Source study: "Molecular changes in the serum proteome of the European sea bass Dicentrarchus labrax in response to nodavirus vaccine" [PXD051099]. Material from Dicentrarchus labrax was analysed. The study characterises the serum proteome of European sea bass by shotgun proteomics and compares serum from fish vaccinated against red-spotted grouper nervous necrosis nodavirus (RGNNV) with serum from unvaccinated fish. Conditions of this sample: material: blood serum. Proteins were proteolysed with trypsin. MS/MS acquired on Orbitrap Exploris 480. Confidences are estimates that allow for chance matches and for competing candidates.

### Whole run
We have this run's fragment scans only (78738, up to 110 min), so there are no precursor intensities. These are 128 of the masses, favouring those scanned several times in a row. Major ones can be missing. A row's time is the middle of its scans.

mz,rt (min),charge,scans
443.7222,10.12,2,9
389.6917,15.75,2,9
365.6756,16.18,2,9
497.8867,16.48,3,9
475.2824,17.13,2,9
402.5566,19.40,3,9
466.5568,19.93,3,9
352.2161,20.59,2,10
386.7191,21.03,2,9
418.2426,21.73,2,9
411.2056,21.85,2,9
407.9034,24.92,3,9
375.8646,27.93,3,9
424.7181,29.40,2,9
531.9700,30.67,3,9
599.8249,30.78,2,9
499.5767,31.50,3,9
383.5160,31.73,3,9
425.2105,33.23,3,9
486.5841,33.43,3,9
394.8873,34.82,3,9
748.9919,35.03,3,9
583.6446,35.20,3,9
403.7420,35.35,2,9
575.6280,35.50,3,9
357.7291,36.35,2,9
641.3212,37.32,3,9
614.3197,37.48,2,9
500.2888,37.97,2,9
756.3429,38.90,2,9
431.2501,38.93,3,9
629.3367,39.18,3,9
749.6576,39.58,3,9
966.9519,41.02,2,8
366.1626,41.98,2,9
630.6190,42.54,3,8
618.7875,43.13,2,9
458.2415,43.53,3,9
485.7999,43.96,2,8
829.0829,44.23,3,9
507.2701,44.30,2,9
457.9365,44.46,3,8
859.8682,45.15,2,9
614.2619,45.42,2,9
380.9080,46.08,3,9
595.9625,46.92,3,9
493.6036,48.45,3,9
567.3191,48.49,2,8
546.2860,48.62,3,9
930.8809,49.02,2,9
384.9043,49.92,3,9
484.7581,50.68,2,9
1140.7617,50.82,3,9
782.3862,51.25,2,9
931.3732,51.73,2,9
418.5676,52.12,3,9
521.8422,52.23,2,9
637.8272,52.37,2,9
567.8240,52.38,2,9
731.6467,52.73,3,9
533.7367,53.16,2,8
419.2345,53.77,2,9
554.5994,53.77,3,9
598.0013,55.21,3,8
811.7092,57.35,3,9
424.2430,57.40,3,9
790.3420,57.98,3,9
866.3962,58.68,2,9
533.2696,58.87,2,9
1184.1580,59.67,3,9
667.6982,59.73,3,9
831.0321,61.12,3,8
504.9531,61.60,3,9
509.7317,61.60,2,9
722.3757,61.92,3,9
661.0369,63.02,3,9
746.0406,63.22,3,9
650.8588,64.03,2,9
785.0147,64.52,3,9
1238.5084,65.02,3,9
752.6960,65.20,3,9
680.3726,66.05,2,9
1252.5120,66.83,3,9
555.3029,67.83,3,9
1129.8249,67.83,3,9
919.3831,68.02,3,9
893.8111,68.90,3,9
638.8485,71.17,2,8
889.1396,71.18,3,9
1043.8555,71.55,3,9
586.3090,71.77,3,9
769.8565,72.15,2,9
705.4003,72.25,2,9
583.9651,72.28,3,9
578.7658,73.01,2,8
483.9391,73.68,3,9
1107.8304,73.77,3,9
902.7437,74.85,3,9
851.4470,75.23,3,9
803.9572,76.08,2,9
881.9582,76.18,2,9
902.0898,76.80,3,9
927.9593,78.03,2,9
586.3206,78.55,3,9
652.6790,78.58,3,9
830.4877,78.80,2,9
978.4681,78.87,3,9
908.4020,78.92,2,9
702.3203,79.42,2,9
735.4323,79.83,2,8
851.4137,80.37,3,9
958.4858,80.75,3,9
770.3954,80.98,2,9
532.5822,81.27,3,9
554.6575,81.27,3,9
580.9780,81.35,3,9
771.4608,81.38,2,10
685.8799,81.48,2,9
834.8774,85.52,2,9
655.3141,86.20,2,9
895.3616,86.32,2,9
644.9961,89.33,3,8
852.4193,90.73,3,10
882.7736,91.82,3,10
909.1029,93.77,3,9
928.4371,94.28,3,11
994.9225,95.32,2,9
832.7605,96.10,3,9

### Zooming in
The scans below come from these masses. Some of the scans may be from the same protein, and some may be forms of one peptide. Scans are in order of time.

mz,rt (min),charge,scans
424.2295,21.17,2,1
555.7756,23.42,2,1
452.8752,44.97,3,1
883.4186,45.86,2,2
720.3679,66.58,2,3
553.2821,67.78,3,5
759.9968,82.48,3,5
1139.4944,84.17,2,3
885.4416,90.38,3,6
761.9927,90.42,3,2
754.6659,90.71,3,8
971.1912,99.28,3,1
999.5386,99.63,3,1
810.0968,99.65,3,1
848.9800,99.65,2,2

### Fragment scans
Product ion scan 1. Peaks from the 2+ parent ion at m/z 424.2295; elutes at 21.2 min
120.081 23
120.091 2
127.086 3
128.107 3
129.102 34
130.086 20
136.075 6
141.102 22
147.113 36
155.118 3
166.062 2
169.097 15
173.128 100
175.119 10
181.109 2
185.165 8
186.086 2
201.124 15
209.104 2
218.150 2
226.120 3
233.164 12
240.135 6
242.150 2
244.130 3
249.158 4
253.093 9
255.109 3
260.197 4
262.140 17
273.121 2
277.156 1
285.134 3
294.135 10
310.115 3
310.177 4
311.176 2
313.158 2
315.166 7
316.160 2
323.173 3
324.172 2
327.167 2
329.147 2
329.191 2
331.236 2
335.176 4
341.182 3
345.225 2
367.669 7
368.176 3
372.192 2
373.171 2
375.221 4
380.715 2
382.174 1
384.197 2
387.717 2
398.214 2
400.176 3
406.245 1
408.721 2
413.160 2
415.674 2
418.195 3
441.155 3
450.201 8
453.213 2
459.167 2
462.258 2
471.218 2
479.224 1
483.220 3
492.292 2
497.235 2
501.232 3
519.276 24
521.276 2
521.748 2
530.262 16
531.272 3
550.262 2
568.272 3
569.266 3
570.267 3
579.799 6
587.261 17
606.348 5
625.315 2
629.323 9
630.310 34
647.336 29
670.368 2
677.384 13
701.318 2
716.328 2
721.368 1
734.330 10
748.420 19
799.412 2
Annotation: 147.113 is y1 +K, 262.140 is y2 +D, 375.221 is y3 +I, 462.258 is y4 +S, 519.276 is y5 +G, 647.336 is y6 +Q, 324.172 is y6^2, 380.715 is y7^2 +L, 201.124 is b2 +SL, 129.102 is y1-18, 130.086 is y1-17, 244.130 is y2-18, 629.323 is y6-18, 630.310 is y6-17, 315.166 is y6-18^2, 173.128 is a2, 186.086 is internal QG, 242.150 is internal LQ, 255.109 is internal QGS-18, 273.121 is internal QGS, 373.171 is internal GSID
Proposed peptide: SLQGSIDK
Conf.: firm
From: Complement C3 (LOC127354389, A0A8C4HN87)

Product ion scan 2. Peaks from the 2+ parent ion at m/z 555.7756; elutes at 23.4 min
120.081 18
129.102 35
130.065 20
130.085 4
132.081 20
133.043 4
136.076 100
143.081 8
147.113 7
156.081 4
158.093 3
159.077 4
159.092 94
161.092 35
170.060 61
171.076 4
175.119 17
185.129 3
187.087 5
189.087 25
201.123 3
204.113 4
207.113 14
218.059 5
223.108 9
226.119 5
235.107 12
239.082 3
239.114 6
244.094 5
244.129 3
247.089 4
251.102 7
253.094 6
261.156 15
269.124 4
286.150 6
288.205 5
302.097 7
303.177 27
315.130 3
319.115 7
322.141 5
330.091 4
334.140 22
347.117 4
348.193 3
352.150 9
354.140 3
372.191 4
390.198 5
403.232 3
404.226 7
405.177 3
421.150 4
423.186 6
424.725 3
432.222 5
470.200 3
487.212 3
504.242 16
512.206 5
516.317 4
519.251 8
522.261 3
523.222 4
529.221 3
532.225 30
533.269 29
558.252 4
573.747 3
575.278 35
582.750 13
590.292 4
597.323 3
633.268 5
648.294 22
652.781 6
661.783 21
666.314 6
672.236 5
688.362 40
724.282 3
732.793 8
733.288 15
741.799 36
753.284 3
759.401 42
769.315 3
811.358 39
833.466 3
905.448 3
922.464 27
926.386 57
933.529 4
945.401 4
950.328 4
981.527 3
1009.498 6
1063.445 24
Annotation: 147.113 is y1 +K, 261.156 is y2 +N, 390.198 is y3 +E, 504.242 is y4 +N, 575.278 is y5 +A, 688.362 is y6 +L, 759.401 is y7 +A, 922.464 is y8 +Y, 1009.498 is y9 +S, 189.087 is b2 +TS, 352.150 is b3 +Y, 423.186 is b4 +A, 129.102 is y1-18, 130.085 is y1-17, 244.129 is y2-17, 372.191 is y3-18, 487.212 is y4-17, 558.252 is y5-17, 171.076 is b2-18, 334.140 is b3-18, 405.177 is b4-18, 161.092 is a2, 315.130 is internal ANE, 322.141 is internal SYA, 348.193 is internal YAL, 136.076 is immonium Y
Proposed peptide: TSYALANENK
Conf.: firm
From: Complement C3 (LOC127354389, A0A8C4HN87)

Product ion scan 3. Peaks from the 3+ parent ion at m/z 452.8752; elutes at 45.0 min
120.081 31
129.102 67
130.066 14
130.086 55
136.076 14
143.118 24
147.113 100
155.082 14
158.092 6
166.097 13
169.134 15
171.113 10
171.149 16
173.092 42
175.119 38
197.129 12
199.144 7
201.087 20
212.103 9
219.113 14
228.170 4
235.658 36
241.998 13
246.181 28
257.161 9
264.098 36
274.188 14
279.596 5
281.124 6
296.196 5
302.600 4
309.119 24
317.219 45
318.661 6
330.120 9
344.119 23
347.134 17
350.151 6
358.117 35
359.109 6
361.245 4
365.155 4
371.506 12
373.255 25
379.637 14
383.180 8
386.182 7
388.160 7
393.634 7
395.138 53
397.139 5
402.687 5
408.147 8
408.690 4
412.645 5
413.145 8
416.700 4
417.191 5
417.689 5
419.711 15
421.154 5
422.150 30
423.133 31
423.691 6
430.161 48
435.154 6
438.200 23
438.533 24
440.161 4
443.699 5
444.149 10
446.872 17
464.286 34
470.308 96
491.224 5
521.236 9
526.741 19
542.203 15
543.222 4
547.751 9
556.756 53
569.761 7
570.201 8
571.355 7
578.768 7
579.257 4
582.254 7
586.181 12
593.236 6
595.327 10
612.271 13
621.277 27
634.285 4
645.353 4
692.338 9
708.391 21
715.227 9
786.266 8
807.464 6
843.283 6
Annotation: 175.119 is y1 +R, 274.188 is y2 +V, 373.255 is y3 +V, 470.308 is y4 +P, 235.658 is y4^2, 571.355 is y5 +T, 578.768 is y10^2, 386.182 is y10^3, 201.087 is b2 +AE, 715.227 is b6, 786.266 is b7 +A, 158.092 is y1-17, 257.161 is y2-17, 569.761 is y10-18^2, 634.285 is y11-18^2, 173.092 is a2, 446.872 is precursor-18^3, 296.196 is internal PVV, 120.081 is immonium F
Proposed peptide: AEAFEEATPVVR + a calcium ion in place of two protons (+37.947 Da) (site open)
Conf.: good
From: Complement C3 (LOC127354389, A0A8C4HN87)

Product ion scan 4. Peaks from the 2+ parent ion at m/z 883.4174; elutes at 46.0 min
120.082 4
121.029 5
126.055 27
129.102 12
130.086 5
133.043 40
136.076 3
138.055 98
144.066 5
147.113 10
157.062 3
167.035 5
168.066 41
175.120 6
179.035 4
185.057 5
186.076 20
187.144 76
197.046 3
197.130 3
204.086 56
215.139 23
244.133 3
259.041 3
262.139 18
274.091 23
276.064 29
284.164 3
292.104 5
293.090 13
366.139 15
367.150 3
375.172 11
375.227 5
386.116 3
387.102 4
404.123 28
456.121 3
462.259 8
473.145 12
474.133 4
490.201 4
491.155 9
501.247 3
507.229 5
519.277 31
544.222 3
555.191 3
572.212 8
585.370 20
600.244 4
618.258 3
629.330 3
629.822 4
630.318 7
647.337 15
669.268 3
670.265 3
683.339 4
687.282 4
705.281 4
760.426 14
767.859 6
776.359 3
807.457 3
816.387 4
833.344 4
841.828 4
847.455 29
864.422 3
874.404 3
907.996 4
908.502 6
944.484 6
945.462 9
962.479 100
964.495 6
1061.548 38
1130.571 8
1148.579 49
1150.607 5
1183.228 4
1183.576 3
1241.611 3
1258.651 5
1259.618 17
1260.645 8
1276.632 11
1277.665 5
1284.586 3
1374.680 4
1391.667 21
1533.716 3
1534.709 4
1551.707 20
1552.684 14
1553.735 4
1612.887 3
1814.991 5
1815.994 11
Relative to scan 1, this peptide measures about 918.38 Da heavier. The peaks in common include scan 1's y1, y2, y3, y4, y5 and y6.
Annotation: 147.113 is y1 +K, 262.139 is y2 +D, 375.227 is y3 +I, 462.259 is y4 +S, 519.277 is y5 +G, 647.337 is y6 +Q, 760.426 is y7 +L, 847.455 is y8 +S, 962.479 is y9 +N[Deamidated], 1061.548 is y10 +V, 1148.579 is y11 +S, 1276.632 is y12 +Q, 1391.667 is y13 +D, 1551.707 is y14 +C[Carbamidomethyl], 776.359 is y14^2, 215.139 is b2 +TI, 375.172 is b3 +C[Carbamidomethyl], 490.201 is b4 +D, 618.258 is b5 +Q, 705.281 is b6 +S, 129.102 is y1-18, 130.086 is y1-17, 244.133 is y2-18, 629.330 is y6-18, 630.318 is y6-17, 944.484 is y9-18, 945.462 is y9-17, 1130.571 is y11-18, 1258.651 is y12-18, 1259.618 is y12-17, 629.822 is y12-18^2, 197.130 is b2-18, 600.244 is b5-18, 687.282 is b6-18, 187.144 is a2, 874.404 is precursor-18^2, 276.064 is internal C[Carbamidomethyl]D, 404.123 is internal C[Carbamidomethyl]DQ, 491.155 is internal C[Carbamidomethyl]DQS, 133.043 is immonium C(cam)
Proposed peptide: TIC[Carbamidomethyl]DQSVN[Deamidated]SLQGSIDK
Conf.: firm
From: Complement C3 (LOC127354389, A0A8C4HN87)

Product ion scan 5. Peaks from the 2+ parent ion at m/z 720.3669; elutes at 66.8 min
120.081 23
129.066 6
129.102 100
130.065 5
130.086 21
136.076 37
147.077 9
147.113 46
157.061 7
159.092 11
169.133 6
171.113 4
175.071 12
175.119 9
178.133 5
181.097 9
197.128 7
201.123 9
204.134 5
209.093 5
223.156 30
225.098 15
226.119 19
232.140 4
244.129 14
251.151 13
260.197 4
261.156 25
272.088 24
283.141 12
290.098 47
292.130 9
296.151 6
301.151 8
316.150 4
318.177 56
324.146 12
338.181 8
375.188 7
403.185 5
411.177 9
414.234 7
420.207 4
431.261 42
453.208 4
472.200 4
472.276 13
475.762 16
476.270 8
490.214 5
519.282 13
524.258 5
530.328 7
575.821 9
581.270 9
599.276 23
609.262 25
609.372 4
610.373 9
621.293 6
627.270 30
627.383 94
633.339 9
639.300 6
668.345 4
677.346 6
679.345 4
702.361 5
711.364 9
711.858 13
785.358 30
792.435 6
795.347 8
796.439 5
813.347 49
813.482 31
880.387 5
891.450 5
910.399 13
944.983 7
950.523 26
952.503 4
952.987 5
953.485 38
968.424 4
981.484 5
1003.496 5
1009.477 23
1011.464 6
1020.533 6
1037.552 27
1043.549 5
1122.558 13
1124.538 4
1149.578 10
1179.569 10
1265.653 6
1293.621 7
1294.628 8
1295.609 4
Annotation: 147.113 is y1 +K, 261.156 is y2 +N, 318.177 is y3 +G, 431.261 is y4 +L, 530.328 is y5 +V, 627.383 is y6 +P, 950.523 is y8 +HW, 475.762 is y8^2, 1037.552 is y9 +S, 519.282 is y9^2, 575.821 is y10^2 +L, 1265.653 is y11 +D, 633.339 is y11^2, 175.071 is b2 +SS, 290.098 is b3 +D, 403.185 is b4 +L, 490.214 is b5 +S, 627.270 is b6 +H, 813.347 is b7 +W, 910.399 is b8 +P, 1009.477 is b9 +V, 1122.558 is b10 +L, 1179.569 is b11 +G, 1293.621 is b12 +N, 129.102 is y1-18, 130.086 is y1-17, 244.129 is y2-17, 301.151 is y3-17, 414.234 is y4-17, 796.439 is y7-17, 1020.533 is y9-17, 668.345 is y12-17^2, 157.061 is b2-18, 272.088 is b3-18, 472.200 is b5-18, 609.262 is b6-18, 795.347 is b7-18, 147.077 is a2, 375.188 is a4, 599.276 is a6, 785.358 is a7, 981.484 is a9, 711.364 is precursor-18^2, 711.858 is precursor-17^2, 169.133 is internal PV-28, 171.113 is internal LG, 197.128 is internal PV, 201.123 is internal LS, 225.098 is internal SH, 296.151 is internal HW-28, 316.150 is internal SDL, 324.146 is internal HW, 338.181 is internal LSH, 411.177 is internal SHW, 453.208 is internal DLSH, 524.258 is internal LSHW, 159.092 is immonium W, 1294.628 is b12 13C
Proposed peptide: SSDLSHWPVLGNK
Conf.: firm
From: Complement C3 (LOC127354389, A0A8C4HN87)

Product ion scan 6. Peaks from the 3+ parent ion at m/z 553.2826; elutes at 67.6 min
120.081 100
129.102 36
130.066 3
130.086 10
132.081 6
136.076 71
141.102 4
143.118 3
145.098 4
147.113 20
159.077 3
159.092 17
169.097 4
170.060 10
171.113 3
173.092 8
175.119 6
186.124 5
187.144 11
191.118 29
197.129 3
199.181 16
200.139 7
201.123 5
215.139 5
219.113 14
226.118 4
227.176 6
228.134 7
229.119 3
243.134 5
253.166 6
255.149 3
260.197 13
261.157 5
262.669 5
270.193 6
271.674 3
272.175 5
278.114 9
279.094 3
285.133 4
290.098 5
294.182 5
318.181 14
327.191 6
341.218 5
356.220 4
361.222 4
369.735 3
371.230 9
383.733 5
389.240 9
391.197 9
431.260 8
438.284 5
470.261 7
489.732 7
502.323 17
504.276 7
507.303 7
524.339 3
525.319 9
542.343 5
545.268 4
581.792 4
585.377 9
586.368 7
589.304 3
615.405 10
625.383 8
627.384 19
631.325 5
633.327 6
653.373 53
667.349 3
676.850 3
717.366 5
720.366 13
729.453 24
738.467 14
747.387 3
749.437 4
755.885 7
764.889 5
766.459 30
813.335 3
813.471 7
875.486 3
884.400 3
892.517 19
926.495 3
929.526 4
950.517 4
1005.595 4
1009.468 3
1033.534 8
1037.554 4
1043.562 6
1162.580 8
Against scan 5, this peptide measures about 218.11 Da heavier. Recurring here: that scan's y1, y2, y3, y4, y6, y8, y9 and y11^2.
Annotation: 147.113 is y1 +K, 261.157 is y2 +N, 318.181 is y3 +G, 431.260 is y4 +L, 627.384 is y6 +PV, 813.471 is y7 +W, 950.517 is y8 +H, 1037.554 is y9 +S, 633.327 is y11^2 +DL, 676.850 is y12^2 +S, 720.366 is y13^2 +S, 755.885 is y14^2 +A, 219.113 is b2 +FA, 129.102 is y1-18, 130.086 is y1-17, 747.387 is y14-17^2, 191.118 is a2, 290.098 is internal SSD, 120.081 is immonium F, 159.092 is immonium W
Proposed peptide: FASSDLSHWPVLGNK
Conf.: firm
From: Complement C3 (LOC127354389, A0A8C4HN87)
Apparently also in the isolation window: LRPASQLYNIIEIK, 3+, precursor 553.33. Ions: 260.197 is y2, 270.193 is b2, 389.240 is y3, 438.284 is b4, 502.323 is y4, 615.405 is y5, 653.373 is b6, 729.453 is y6, 766.459 is b7, 892.517 is y7, 929.526 is b8, 1005.595 is y8, 1043.562 is b9

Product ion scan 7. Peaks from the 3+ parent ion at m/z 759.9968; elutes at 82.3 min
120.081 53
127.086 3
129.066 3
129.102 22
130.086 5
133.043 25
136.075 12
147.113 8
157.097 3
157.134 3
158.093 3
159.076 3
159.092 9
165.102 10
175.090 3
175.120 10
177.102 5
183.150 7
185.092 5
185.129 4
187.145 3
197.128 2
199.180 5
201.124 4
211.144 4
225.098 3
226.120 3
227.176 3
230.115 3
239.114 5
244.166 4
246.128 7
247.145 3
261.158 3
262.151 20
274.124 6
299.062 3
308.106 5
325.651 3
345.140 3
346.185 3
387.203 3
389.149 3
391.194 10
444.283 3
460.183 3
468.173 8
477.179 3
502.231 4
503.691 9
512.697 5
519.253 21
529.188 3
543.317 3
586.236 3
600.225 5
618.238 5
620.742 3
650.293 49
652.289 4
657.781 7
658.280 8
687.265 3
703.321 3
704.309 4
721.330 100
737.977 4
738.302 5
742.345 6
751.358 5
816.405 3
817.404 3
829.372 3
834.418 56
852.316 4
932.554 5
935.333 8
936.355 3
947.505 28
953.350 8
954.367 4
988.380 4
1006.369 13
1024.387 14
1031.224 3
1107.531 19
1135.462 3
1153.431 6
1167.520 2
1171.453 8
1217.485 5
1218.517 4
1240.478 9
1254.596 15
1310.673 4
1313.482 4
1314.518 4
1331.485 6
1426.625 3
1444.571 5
Annotation: 175.120 is y1 +R, 262.151 is y2 +S, 391.194 is y3 +E, 519.253 is y4 +Q, 650.293 is y5 +M, 325.651 is y5^2, 721.330 is y6 +A, 834.418 is y7 +I, 947.505 is y8 +L, 1107.531 is y9 +C[Carbamidomethyl], 1254.596 is y10 +F, 129.066 is b2 +AG, 230.115 is b3 +T, 345.140 is b4 +D, 618.238 is b7 +SDA, 852.316 is b9 +SM[Oxidation], 953.350 is b10 +T, 1024.387 is b11 +A, 1171.453 is b12 +F, 1331.485 is b13 +C[Carbamidomethyl], 1444.571 is b14 +L, 158.093 is y1-17, 502.231 is y4-17, 703.321 is y6-18, 704.309 is y6-17, 816.405 is y7-18, 529.188 is b6-18, 600.225 is b7-18, 687.265 is b8-18, 935.333 is b10-18, 1006.369 is b11-18, 1153.431 is b12-18, 1313.482 is b13-18, 157.134 is internal IA-28, 159.076 is internal GT, 185.129 is internal IA, 199.180 is internal LI-28, 227.176 is internal LI, 246.128 is internal C[Carbamidomethyl]L-28, 274.124 is internal C[Carbamidomethyl]L, 308.106 is internal FC[Carbamidomethyl], 389.149 is internal MQE, 120.081 is immonium F, 133.043 is immonium C(cam), 817.404 is y7-18 13C
Proposed peptide: AGTDSDASM[Oxidation]TAFC[Carbamidomethyl]LIAMQESR
Conf.: firm
From: Complement C3 (LOC127354389, A0A8C4HN87)

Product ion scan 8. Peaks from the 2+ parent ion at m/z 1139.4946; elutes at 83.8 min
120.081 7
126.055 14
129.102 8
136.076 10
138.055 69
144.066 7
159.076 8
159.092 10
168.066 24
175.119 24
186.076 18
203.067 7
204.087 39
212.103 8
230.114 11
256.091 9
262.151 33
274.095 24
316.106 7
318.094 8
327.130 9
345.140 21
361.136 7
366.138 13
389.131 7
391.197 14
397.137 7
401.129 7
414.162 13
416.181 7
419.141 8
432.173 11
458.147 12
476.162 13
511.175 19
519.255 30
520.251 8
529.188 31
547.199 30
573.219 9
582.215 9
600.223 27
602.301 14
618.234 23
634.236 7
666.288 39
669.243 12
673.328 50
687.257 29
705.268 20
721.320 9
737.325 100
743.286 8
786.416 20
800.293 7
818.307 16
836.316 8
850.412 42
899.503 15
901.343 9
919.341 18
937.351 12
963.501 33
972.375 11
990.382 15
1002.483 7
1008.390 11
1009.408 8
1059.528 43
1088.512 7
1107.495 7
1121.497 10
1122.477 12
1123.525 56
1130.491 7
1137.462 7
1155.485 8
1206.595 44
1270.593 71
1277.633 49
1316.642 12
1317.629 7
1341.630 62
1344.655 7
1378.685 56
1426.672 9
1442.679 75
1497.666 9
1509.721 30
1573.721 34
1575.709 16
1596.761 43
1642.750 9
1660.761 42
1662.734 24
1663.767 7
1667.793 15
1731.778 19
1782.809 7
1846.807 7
The same neutral mass as scan 7, in a different charge state. A modification may sit on another residue here, which would move the fragments between the two sites. Recurring here: that scan's b3, b4, b7, y1, y2, y3 and y4.
Annotation: 175.119 is y1 +R, 262.151 is y2 +S, 391.197 is y3 +E, 519.255 is y4 +Q, 666.288 is y5 +M[Oxidation], 737.325 is y6 +A, 850.412 is y7 +I, 963.501 is y8 +L, 1123.525 is y9 +C[Carbamidomethyl], 1270.593 is y10 +F, 1341.630 is y11 +A, 1442.679 is y12 +T, 1573.721 is y13 +M, 1660.761 is y14 +S, 1731.778 is y15 +A, 1846.807 is y16 +D, 230.114 is b3 +AGT, 345.140 is b4 +D, 432.173 is b5 +S, 547.199 is b6 +D, 618.234 is b7 +A, 705.268 is b8 +S, 836.316 is b9 +M, 937.351 is b10 +T, 1008.390 is b11 +A, 673.328 is y6-64, 786.416 is y7-64, 1059.528 is y9-64, 1206.595 is y10-64, 1277.633 is y11-64, 1378.685 is y12-64, 1509.721 is y13-64, 1596.761 is y14-64, 1642.750 is y14-18, 1667.793 is y15-64, 1782.809 is y16-64, 212.103 is b3-18, 327.130 is b4-18, 414.162 is b5-18, 529.188 is b6-18, 600.223 is b7-18, 687.257 is b8-18, 818.307 is b9-18, 919.341 is b10-18, 990.382 is b11-18, 1137.462 is b12-18, 1107.495 is precursor-64^2, 1130.491 is precursor-18^2, 159.076 is internal GT, 203.067 is internal DS, 318.094 is internal DSD, 361.136 is internal GTDS, 389.131 is internal DSDA, 419.141 is internal TDSD, 120.081 is immonium F
Proposed peptide: AGTDSDASMTAFC[Carbamidomethyl]LIAM[Oxidation]QESR
Conf.: firm
From: Complement C3 (LOC127354389, A0A8C4HN87)

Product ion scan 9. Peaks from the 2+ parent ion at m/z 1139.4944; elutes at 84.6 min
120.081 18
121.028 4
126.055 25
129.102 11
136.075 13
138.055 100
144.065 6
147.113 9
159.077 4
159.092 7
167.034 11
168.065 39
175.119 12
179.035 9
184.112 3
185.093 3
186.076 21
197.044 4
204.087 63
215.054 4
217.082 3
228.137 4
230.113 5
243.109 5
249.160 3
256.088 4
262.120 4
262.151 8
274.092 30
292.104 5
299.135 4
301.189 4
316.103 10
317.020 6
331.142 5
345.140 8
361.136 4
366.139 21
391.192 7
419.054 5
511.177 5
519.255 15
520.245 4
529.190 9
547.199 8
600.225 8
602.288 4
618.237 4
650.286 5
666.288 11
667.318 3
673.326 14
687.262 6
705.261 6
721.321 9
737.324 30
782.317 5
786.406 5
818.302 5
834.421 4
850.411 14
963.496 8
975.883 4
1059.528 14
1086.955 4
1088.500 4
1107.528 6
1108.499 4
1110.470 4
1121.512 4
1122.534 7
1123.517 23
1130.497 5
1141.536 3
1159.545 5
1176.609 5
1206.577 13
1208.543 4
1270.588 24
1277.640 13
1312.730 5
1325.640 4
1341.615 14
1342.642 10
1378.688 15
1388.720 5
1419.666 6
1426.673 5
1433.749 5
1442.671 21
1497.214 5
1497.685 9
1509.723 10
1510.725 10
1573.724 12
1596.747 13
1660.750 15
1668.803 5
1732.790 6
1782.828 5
The same precursor as scan 8. The peaks in common include that scan's y7, y8, y9, y10, y11, y12, y13 and y14.
Annotation: 175.119 is y1 +R, 262.151 is y2 +S, 391.192 is y3 +E, 519.255 is y4 +Q, 666.288 is y5 +M[Oxidation], 737.324 is y6 +A, 850.411 is y7 +I, 963.496 is y8 +L, 1123.517 is y9 +C[Carbamidomethyl], 1270.588 is y10 +F, 1341.615 is y11 +A, 1442.671 is y12 +T, 1573.724 is y13 +M, 1660.750 is y14 +S, 230.113 is b3 +AGT, 345.140 is b4 +D, 547.199 is b6 +SD, 618.237 is b7 +A, 705.261 is b8 +S, 602.288 is y5-64, 673.326 is y6-64, 786.406 is y7-64, 1059.528 is y9-64, 1509.723 is y13-64, 1596.747 is y14-64, 529.190 is b6-18, 600.225 is b7-18, 687.262 is b8-18, 818.302 is b9-18, 1130.497 is precursor-18^2, 361.136 is internal GTDS, 120.081 is immonium F, 1510.725 is y13-64 13C
Proposed peptide: AGTDSDASMTAFC[Carbamidomethyl]LIAM[Oxidation]QESR
Conf.: firm
From: Complement C3 (LOC127354389, A0A8C4HN87)

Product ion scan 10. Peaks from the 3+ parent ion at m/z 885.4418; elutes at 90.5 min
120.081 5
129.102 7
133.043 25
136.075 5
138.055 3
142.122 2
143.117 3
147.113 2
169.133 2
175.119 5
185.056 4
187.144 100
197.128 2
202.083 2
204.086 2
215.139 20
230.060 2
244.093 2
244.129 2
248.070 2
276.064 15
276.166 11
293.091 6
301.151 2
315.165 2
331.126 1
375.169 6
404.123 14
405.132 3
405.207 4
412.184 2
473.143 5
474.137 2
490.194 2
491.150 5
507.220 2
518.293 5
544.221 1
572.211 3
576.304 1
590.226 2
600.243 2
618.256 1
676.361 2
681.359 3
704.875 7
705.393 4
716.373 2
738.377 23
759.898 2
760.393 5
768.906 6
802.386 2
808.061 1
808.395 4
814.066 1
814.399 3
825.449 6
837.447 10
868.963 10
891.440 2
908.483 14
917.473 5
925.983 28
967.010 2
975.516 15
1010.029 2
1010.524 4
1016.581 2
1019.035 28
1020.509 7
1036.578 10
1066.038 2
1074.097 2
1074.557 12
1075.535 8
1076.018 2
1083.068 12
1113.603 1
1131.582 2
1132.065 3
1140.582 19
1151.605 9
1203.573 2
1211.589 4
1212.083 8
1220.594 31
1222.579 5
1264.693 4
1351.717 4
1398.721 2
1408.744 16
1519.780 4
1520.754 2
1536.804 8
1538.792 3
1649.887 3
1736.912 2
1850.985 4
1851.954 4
Against scan 4, the neutral mass is about 888.48 Da heavier. Recurring here: scan 4's b2, b3, b4 and b5. Shifted by that mass, divided by the ion's charge: scan 4's y14^2 to 1220.594 (y22^2 here).
Annotation: 175.119 is y1 +R, 276.166 is y2 +T, 405.207 is y3 +E, 518.293 is y4 +L, 681.359 is y5 +Y, 738.377 is y6 +G, 837.447 is y7 +V, 908.483 is y8 +A, 1036.578 is y9 +K, 1151.605 is y10 +D, 576.304 is y10^2, 1264.693 is y11 +I, 1351.717 is y12 +S, 676.361 is y12^2, 1408.744 is y13 +G, 704.875 is y13^2, 1536.804 is y14 +Q, 768.906 is y14^2, 1649.887 is y15 +L, 825.449 is y15^2, 1736.912 is y16 +S, 868.963 is y16^2, 925.983 is y17^2 +N, 975.516 is y18^2 +V, 1019.035 is y19^2 +S, 1083.068 is y20^2 +Q, 1140.582 is y21^2 +D, 1220.594 is y22^2 +C[Carbamidomethyl], 814.066 is y22^3, 215.139 is b2 +TI, 375.169 is b3 +C[Carbamidomethyl], 490.194 is b4 +D, 618.256 is b5 +Q, 1519.780 is y14-17, 759.898 is y14-18^2, 760.393 is y14-17^2, 917.473 is y17-17^2, 967.010 is y18-17^2, 1010.029 is y19-18^2, 1010.524 is y19-17^2, 1074.557 is y20-17^2, 1131.582 is y21-18^2, 1132.065 is y21-17^2, 1211.589 is y22-18^2, 1212.083 is y22-17^2, 197.128 is b2-18, 600.243 is b5-18, 187.144 is a2, 202.083 is internal NS, 244.093 is internal DQ, 244.129 is internal DK, 248.070 is internal C[Carbamidomethyl]D-28, 276.064 is internal C[Carbamidomethyl]D, 301.151 is internal SVN, 315.165 is internal QSV, 331.126 is internal DQS, 404.123 is internal C[Carbamidomethyl]DQ, 133.043 is immonium C(cam), 136.075 is immonium Y, 814.399 is y22^3 13C
Proposed peptide: TIC[Carbamidomethyl]DQSVNSLQGSIDKAVGYLETR
Conf.: firm
From: Complement C3 (LOC127354389, A0A8C4HN87)

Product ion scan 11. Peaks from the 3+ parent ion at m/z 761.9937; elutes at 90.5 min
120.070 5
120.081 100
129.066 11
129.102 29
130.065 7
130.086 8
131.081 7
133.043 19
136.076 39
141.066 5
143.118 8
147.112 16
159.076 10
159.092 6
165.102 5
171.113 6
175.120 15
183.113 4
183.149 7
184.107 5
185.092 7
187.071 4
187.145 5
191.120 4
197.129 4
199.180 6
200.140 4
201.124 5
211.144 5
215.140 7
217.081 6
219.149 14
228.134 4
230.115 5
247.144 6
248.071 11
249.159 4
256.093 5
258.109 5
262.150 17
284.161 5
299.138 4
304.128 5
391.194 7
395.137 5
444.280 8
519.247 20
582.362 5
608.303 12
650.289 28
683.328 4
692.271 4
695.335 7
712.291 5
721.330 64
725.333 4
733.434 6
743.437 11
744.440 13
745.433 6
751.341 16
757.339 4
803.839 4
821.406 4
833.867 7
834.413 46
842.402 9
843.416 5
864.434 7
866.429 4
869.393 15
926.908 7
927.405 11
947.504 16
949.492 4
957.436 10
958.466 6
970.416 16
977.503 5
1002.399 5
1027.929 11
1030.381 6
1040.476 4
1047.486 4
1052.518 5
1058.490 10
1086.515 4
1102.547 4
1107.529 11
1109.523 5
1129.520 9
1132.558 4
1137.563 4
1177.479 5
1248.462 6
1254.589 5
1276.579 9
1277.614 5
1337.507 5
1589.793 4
Annotation: none made
Proposed peptide: no reliable match

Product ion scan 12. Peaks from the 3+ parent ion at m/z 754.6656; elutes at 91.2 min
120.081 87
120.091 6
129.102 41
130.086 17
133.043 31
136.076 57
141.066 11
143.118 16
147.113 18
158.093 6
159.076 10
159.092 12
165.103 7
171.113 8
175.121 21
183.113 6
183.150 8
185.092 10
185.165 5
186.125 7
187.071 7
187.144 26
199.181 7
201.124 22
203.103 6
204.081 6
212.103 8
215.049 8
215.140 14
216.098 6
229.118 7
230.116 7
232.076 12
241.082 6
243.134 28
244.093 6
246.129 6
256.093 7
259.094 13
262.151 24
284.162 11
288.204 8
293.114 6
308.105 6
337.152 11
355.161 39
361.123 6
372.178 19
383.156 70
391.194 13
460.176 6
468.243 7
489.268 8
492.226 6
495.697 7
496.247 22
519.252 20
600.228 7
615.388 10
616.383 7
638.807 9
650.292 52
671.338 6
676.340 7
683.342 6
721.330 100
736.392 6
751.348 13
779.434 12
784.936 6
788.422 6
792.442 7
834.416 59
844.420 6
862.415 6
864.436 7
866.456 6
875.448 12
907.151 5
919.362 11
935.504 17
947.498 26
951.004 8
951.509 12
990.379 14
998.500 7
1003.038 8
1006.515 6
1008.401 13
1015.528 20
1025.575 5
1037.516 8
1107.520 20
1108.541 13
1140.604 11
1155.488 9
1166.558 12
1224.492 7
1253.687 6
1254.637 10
Compared with scan 7, this peptide measures about 15.99 Da lighter. The peaks in common include that scan's y2, y3, y4, y5, y6, y7, y8 and y9. Moved by the same mass: scan 7's b11 to 1008.401.
Annotation: 175.121 is y1 +R, 262.151 is y2 +S, 391.194 is y3 +E, 519.252 is y4 +Q, 650.292 is y5 +M, 721.330 is y6 +A, 834.416 is y7 +I, 947.498 is y8 +L, 1107.520 is y9 +C[Carbamidomethyl], 230.116 is b3 +AGT, 1008.401 is b11, 158.093 is y1-17, 212.103 is b3-18, 600.228 is b7-18, 990.379 is b11-18, 492.226 is internal AFC[Carbamidomethyl]L, 120.081 is immonium F, 133.043 is immonium C(cam)
Proposed peptide: AGTDSDASMTAFC[Carbamidomethyl]LIAMQESR
Conf.: firm
From: Complement C3 (LOC127354389, A0A8C4HN87)

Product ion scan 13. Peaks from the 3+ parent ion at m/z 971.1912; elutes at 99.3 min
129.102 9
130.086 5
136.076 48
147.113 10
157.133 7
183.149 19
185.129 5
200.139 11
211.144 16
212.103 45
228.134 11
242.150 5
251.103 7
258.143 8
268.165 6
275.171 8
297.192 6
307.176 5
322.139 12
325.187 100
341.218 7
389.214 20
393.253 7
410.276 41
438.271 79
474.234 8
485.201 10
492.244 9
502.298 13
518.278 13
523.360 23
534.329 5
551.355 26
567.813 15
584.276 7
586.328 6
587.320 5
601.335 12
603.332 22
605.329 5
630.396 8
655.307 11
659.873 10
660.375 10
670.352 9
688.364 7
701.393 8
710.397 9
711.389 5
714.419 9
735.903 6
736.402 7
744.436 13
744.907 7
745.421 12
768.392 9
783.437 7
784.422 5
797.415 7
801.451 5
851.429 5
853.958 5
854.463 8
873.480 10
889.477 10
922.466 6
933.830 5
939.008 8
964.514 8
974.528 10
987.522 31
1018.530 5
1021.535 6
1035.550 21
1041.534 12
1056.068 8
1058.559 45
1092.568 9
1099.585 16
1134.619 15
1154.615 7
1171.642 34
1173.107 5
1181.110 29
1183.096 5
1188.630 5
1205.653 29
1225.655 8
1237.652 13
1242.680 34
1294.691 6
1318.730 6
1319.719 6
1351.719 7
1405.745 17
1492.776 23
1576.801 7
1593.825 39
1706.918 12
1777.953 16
Annotation: 147.113 is y1 +K, 275.171 is y2 +Q, 389.214 is y3 +N, 502.298 is y4 +L, 630.396 is y5 +K, 744.436 is y6 +N, 873.480 is y7 +E, 987.522 is y8 +N, 1058.559 is y9 +A, 1171.642 is y10 +L, 586.328 is y10^2, 1242.680 is y11 +A, 1405.745 is y12 +Y, 1492.776 is y13 +S, 1593.825 is y14 +T, 797.415 is y14^2, 1706.918 is y15 +I, 853.958 is y15^2, 1777.953 is y16 +A, 889.477 is y16^2, 939.008 is y17^2 +V, 974.528 is y18^2 +A, 1056.068 is y19^2 +Y, 1099.585 is y20^2 +S, 1181.110 is y21^2 +Y, 1237.652 is y22^2 +I, 211.144 is b2 +LP, 325.187 is b3 +N, 438.271 is b4 +L, 551.355 is b5 +I, 714.419 is b6 +Y, 801.451 is b7 +S, 964.514 is b8 +Y, 1035.550 is b9 +A, 1134.619 is b10 +V, 1205.653 is b11 +A, 1318.730 is b12 +I, 129.102 is y1-18, 130.086 is y1-17, 258.143 is y2-17, 1041.534 is y9-17, 1154.615 is y10-17, 1225.655 is y11-17, 1576.801 is y14-17, 307.176 is b3-18, 534.329 is b5-17, 783.437 is b7-18, 784.422 is b7-17, 1018.530 is b9-17, 1188.630 is b11-17, 183.149 is a2, 297.192 is a3, 410.276 is a4, 523.360 is a5, 157.133 is internal AI-28, 185.129 is internal AI, 200.139 is internal NL-28, 212.103 is internal PN, 228.134 is internal NL, 242.150 is internal AVA, 251.103 is internal YS, 322.139 is internal SYA, 341.218 is internal NLI, 485.201 is internal YSYA, 601.335 is internal PNLIY, 688.364 is internal PNLIYS, 136.076 is immonium Y, 854.463 is y15^2 13C
Proposed peptide: LPNLIYSYAVAITSYALANENKLNQK
Conf.: good
Lower-ranked matches: PLNLIYSYAVAITSYALANENKLNQK - speculative
The peaks leave doubt about the order of one residue pair.
From: Complement C3 (LOC127354389, A0A8C4HN87)

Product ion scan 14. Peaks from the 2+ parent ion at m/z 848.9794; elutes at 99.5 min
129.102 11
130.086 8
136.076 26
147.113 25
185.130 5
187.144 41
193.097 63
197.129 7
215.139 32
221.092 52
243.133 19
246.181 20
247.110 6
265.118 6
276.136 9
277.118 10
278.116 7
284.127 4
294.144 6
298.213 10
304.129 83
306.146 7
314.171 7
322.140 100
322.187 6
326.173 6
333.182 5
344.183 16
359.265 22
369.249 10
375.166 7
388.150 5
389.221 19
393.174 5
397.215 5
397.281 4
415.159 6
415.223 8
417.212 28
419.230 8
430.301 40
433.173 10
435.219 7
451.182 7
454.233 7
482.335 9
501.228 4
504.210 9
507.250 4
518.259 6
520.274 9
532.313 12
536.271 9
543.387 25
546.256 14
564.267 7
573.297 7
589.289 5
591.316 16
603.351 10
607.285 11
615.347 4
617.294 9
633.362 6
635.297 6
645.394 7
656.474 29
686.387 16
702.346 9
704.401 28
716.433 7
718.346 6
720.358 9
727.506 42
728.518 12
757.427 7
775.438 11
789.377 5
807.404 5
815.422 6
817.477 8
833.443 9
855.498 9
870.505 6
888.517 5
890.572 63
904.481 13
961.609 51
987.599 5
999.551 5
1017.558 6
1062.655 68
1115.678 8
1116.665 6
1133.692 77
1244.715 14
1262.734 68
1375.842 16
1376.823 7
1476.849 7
Annotation: 147.113 is y1 +K, 246.181 is y2 +V, 359.265 is y3 +L, 430.301 is y4 +A, 543.387 is y5 +L, 656.474 is y6 +L, 727.506 is y7 +A, 890.572 is y8 +Y, 961.609 is y9 +A, 1062.655 is y10 +T, 1133.692 is y11 +A, 1262.734 is y12 +E, 221.092 is b2 +GY, 322.140 is b3 +T, 435.219 is b4 +L, 564.267 is b5 +E, 635.297 is b6 +A, 129.102 is y1-18, 130.086 is y1-17, 1115.678 is y11-18, 1116.665 is y11-17, 1244.715 is y12-18, 304.129 is b3-18, 417.212 is b4-18, 546.256 is b5-18, 617.294 is b6-18, 718.346 is b7-18, 789.377 is b8-18, 193.097 is a2, 294.144 is a3, 536.271 is a5, 185.130 is internal AL, 187.144 is internal TL-28, 197.129 is internal TL-18, 215.139 is internal TL, 243.133 is internal LE, 247.110 is internal YT-18, 265.118 is internal YT, 298.213 is internal ALL, 306.146 is internal AYA, 314.171 is internal LEA, 326.173 is internal TLE-18, 344.183 is internal TLE, 369.249 is internal ALLA, 397.281 is internal LALV, 419.230 is internal AYAL, 136.076 is immonium Y
Proposed peptide: GYTLEATAYALLALVK
Conf.: firm
From: Complement C3 (LOC127354389, A0A8C4HN87)

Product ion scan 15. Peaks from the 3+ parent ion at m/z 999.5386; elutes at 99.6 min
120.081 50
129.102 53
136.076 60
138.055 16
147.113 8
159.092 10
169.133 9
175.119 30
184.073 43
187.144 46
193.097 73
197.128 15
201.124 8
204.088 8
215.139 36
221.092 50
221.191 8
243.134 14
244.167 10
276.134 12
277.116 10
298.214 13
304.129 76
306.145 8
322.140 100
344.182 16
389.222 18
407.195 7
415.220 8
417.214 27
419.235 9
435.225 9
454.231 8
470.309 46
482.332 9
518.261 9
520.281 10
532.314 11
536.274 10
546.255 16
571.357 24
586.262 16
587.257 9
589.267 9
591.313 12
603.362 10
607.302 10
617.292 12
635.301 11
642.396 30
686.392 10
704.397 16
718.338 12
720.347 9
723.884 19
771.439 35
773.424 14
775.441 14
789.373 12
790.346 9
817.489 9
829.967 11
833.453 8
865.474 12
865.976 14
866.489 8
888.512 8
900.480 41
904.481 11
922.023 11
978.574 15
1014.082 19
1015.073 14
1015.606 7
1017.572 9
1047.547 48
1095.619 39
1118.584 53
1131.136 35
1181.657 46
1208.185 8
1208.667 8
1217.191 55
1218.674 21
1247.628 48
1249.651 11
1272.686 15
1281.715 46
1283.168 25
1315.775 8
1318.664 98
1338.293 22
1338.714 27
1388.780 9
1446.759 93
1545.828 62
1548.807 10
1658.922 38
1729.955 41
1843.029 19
Relative to scan 14, this peptide measures about 1299.65 Da heavier. Recurring here: scan 14's b2, b3, b4 and b6. Moved by the same mass: scan 14's y1 to 1446.759 (y13 here), y2 to 1545.828 (y14 here), y3 to 1658.922 (y15 here), y4 to 1729.955 (y16 here), y5 to 1843.029 (y17 here).
Annotation: 175.119 is y1 +R, 470.309 is y4 +PVV, 571.357 is y5 +T, 642.396 is y6 +A, 771.439 is y7 +E, 900.480 is y8 +E, 1047.547 is y9 +F, 1118.584 is y10 +A, 1247.628 is y11 +E, 1318.664 is y12 +A, 1446.759 is y13 +K, 723.884 is y13^2, 1545.828 is y14 +V, 773.424 is y14^2, 1658.922 is y15 +L, 829.967 is y15^2, 1729.955 is y16 +A, 865.474 is y16^2, 1843.029 is y17 +L, 922.023 is y17^2, 978.574 is y18^2 +L, 1014.082 is y19^2 +A, 1095.619 is y20^2 +Y, 1131.136 is y21^2 +A, 1181.657 is y22^2 +T, 1217.191 is y23^2 +A, 1281.715 is y24^2 +E, 1388.780 is y26^2 +TL, 221.092 is b2 +GY, 322.140 is b3 +T, 435.225 is b4 +L, 635.301 is b6 +EA, 1338.714 is b13, 1208.185 is y23-18^2, 1208.667 is y23-17^2, 1272.686 is y24-18^2, 304.129 is b3-18, 417.214 is b4-18, 546.255 is b5-18, 617.292 is b6-18, 718.338 is b7-18, 789.373 is b8-18, 1249.651 is b12-18, 866.489 is b17-18^2, 193.097 is a2, 169.133 is internal PV-28, 187.144 is internal TL-28, 197.128 is internal PV, 215.139 is internal TL, 243.134 is internal LE, 298.214 is internal ALL, 306.145 is internal AYA, 344.182 is internal TLE, 407.195 is internal ATAY, 415.220 is internal TLEA, 120.081 is immonium F, 136.076 is immonium Y, 865.976 is y16^2 13C
Proposed peptide: GYTLEATAYALLALVKAEAFEEATPVVR
Conf.: firm
From: Complement C3 (LOC127354389, A0A8C4HN87)

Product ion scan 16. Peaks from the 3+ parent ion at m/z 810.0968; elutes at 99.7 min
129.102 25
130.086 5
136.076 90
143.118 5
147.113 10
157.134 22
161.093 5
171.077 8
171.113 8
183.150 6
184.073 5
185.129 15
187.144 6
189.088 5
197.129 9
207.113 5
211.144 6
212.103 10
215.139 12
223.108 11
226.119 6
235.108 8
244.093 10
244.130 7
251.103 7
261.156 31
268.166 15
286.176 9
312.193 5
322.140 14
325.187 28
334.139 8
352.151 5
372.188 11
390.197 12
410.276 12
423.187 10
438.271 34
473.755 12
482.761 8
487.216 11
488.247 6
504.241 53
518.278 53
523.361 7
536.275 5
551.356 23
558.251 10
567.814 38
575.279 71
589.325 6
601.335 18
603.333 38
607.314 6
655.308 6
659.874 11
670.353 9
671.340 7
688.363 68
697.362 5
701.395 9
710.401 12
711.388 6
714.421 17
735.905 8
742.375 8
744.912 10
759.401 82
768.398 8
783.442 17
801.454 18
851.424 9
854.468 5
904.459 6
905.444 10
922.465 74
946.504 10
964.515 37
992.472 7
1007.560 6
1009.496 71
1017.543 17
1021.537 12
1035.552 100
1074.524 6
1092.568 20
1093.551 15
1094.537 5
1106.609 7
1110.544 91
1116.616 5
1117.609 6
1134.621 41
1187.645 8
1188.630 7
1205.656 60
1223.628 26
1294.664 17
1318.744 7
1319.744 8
Relative to scan 13, the neutral mass is about 483.28 Da lighter. Recurring here: scan 13's b6, b7, b8, b9, b10, b11, b12 and y1. Moved by the same mass: that scan's y6 to 261.156 (y2 here), y7 to 390.197 (y3 here), y8 to 504.241 (y4 here), y9 to 575.279 (y5 here), y10 to 688.363 (y6 here).
Annotation: 147.113 is y1 +K, 261.156 is y2 +N, 390.197 is y3 +E, 504.241 is y4 +N, 575.279 is y5 +A, 688.363 is y6 +L, 759.401 is y7 +A, 922.465 is y8 +Y, 1009.496 is y9 +S, 1110.544 is y10 +T, 1223.628 is y11 +I, 1294.664 is y12 +A, 211.144 is b2 +LP, 325.187 is b3 +N, 438.271 is b4 +L, 551.356 is b5 +I, 714.421 is b6 +Y, 801.454 is b7 +S, 964.515 is b8 +Y, 1035.552 is b9 +A, 1134.621 is b10 +V, 1205.656 is b11 +A, 1318.744 is b12 +I, 129.102 is y1-18, 130.086 is y1-17, 244.130 is y2-17, 372.188 is y3-18, 487.216 is y4-17, 558.251 is y5-17, 670.353 is y6-18, 671.340 is y6-17, 742.375 is y7-17, 904.459 is y8-18, 905.444 is y8-17, 992.472 is y9-17, 783.442 is b7-18, 946.504 is b8-18, 1017.543 is b9-18, 1116.616 is b10-18, 1187.645 is b11-18, 1188.630 is b11-17, 183.150 is a2, 410.276 is a4, 523.361 is a5, 1007.560 is a9, 143.118 is internal AV-28, 157.134 is internal AI-28, 161.093 is internal TS-28, 171.077 is internal TS-18, 171.113 is internal AV, 185.129 is internal AI, 187.144 is internal IT-28, 189.088 is internal TS, 197.129 is internal IT-18, 207.113 is internal YA-28, 212.103 is internal PN, 215.139 is internal IT, 223.108 is internal YS-28, 235.108 is internal YA, 244.093 is internal NE, 251.103 is internal YS, 268.166 is internal AIT-18, 286.176 is internal AIT, 322.140 is internal SYA, 334.139 is internal TSY-18, 352.151 is internal TSY, 423.187 is internal TSYA, 601.335 is internal PNLIY, 136.076 is immonium Y, 1319.744 is b12 13C
Proposed peptide: LPNLIYSYAVAITSYALANENK
Conf.: fair
Lower-ranked matches: PLNLIYSYAVAITSYALANENK - speculative
The peaks leave doubt about the order of one residue pair.
From: Complement C3 (LOC127354389, A0A8C4HN87), if the peptide is right

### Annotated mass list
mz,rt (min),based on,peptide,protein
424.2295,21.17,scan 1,SLQGSIDK,Complement C3 (A0A8C4HN87)
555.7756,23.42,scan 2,TSYALANENK,Complement C3 (A0A8C4HN87)
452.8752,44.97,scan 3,"AEAFEEATPVVR and a calcium ion in place of two protons (+37.947 Da), position not fixed by the fragments",Complement C3 (A0A8C4HN87)
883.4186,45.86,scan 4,TIC[Carbamidomethyl]DQSVN[Deamidated]SLQGSIDK,Complement C3 (A0A8C4HN87)
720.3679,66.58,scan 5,SSDLSHWPVLGNK,Complement C3 (A0A8C4HN87)
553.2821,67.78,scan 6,FASSDLSHWPVLGNK,Complement C3 (A0A8C4HN87)
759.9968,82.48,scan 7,AGTDSDASM[Oxidation]TAFC[Carbamidomethyl]LIAMQESR,Complement C3 (A0A8C4HN87)
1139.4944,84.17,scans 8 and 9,AGTDSDASMTAFC[Carbamidomethyl]LIAM[Oxidation]QESR,Complement C3 (A0A8C4HN87)
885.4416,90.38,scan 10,TIC[Carbamidomethyl]DQSVNSLQGSIDKAVGYLETR,Complement C3 (A0A8C4HN87)
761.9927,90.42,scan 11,unassigned,-
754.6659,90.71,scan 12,AGTDSDASMTAFC[Carbamidomethyl]LIAMQESR,Complement C3 (A0A8C4HN87)
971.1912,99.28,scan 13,LPNLIYSYAVAITSYALANENKLNQK,Complement C3 (A0A8C4HN87)
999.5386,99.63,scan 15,GYTLEATAYALLALVKAEAFEEATPVVR,Complement C3 (A0A8C4HN87)
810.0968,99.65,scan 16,LPNLIYSYAVAITSYALANENK (uncertain),"Complement C3 (A0A8C4HN87), if the peptide is right"
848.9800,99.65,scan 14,GYTLEATAYALLALVK,Complement C3 (A0A8C4HN87)

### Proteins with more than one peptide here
- Scans 1, 2, 3, 4, 5, 6, 7, 8, 9, 10, 12, 13, 14 and 15: 11 peptides of Complement C3 (LOC127354389, A0A8C4HN87). These scans cover residues 1115-1185 and 1190-1232 of its 1641 residues. Scan 16 may belong here too.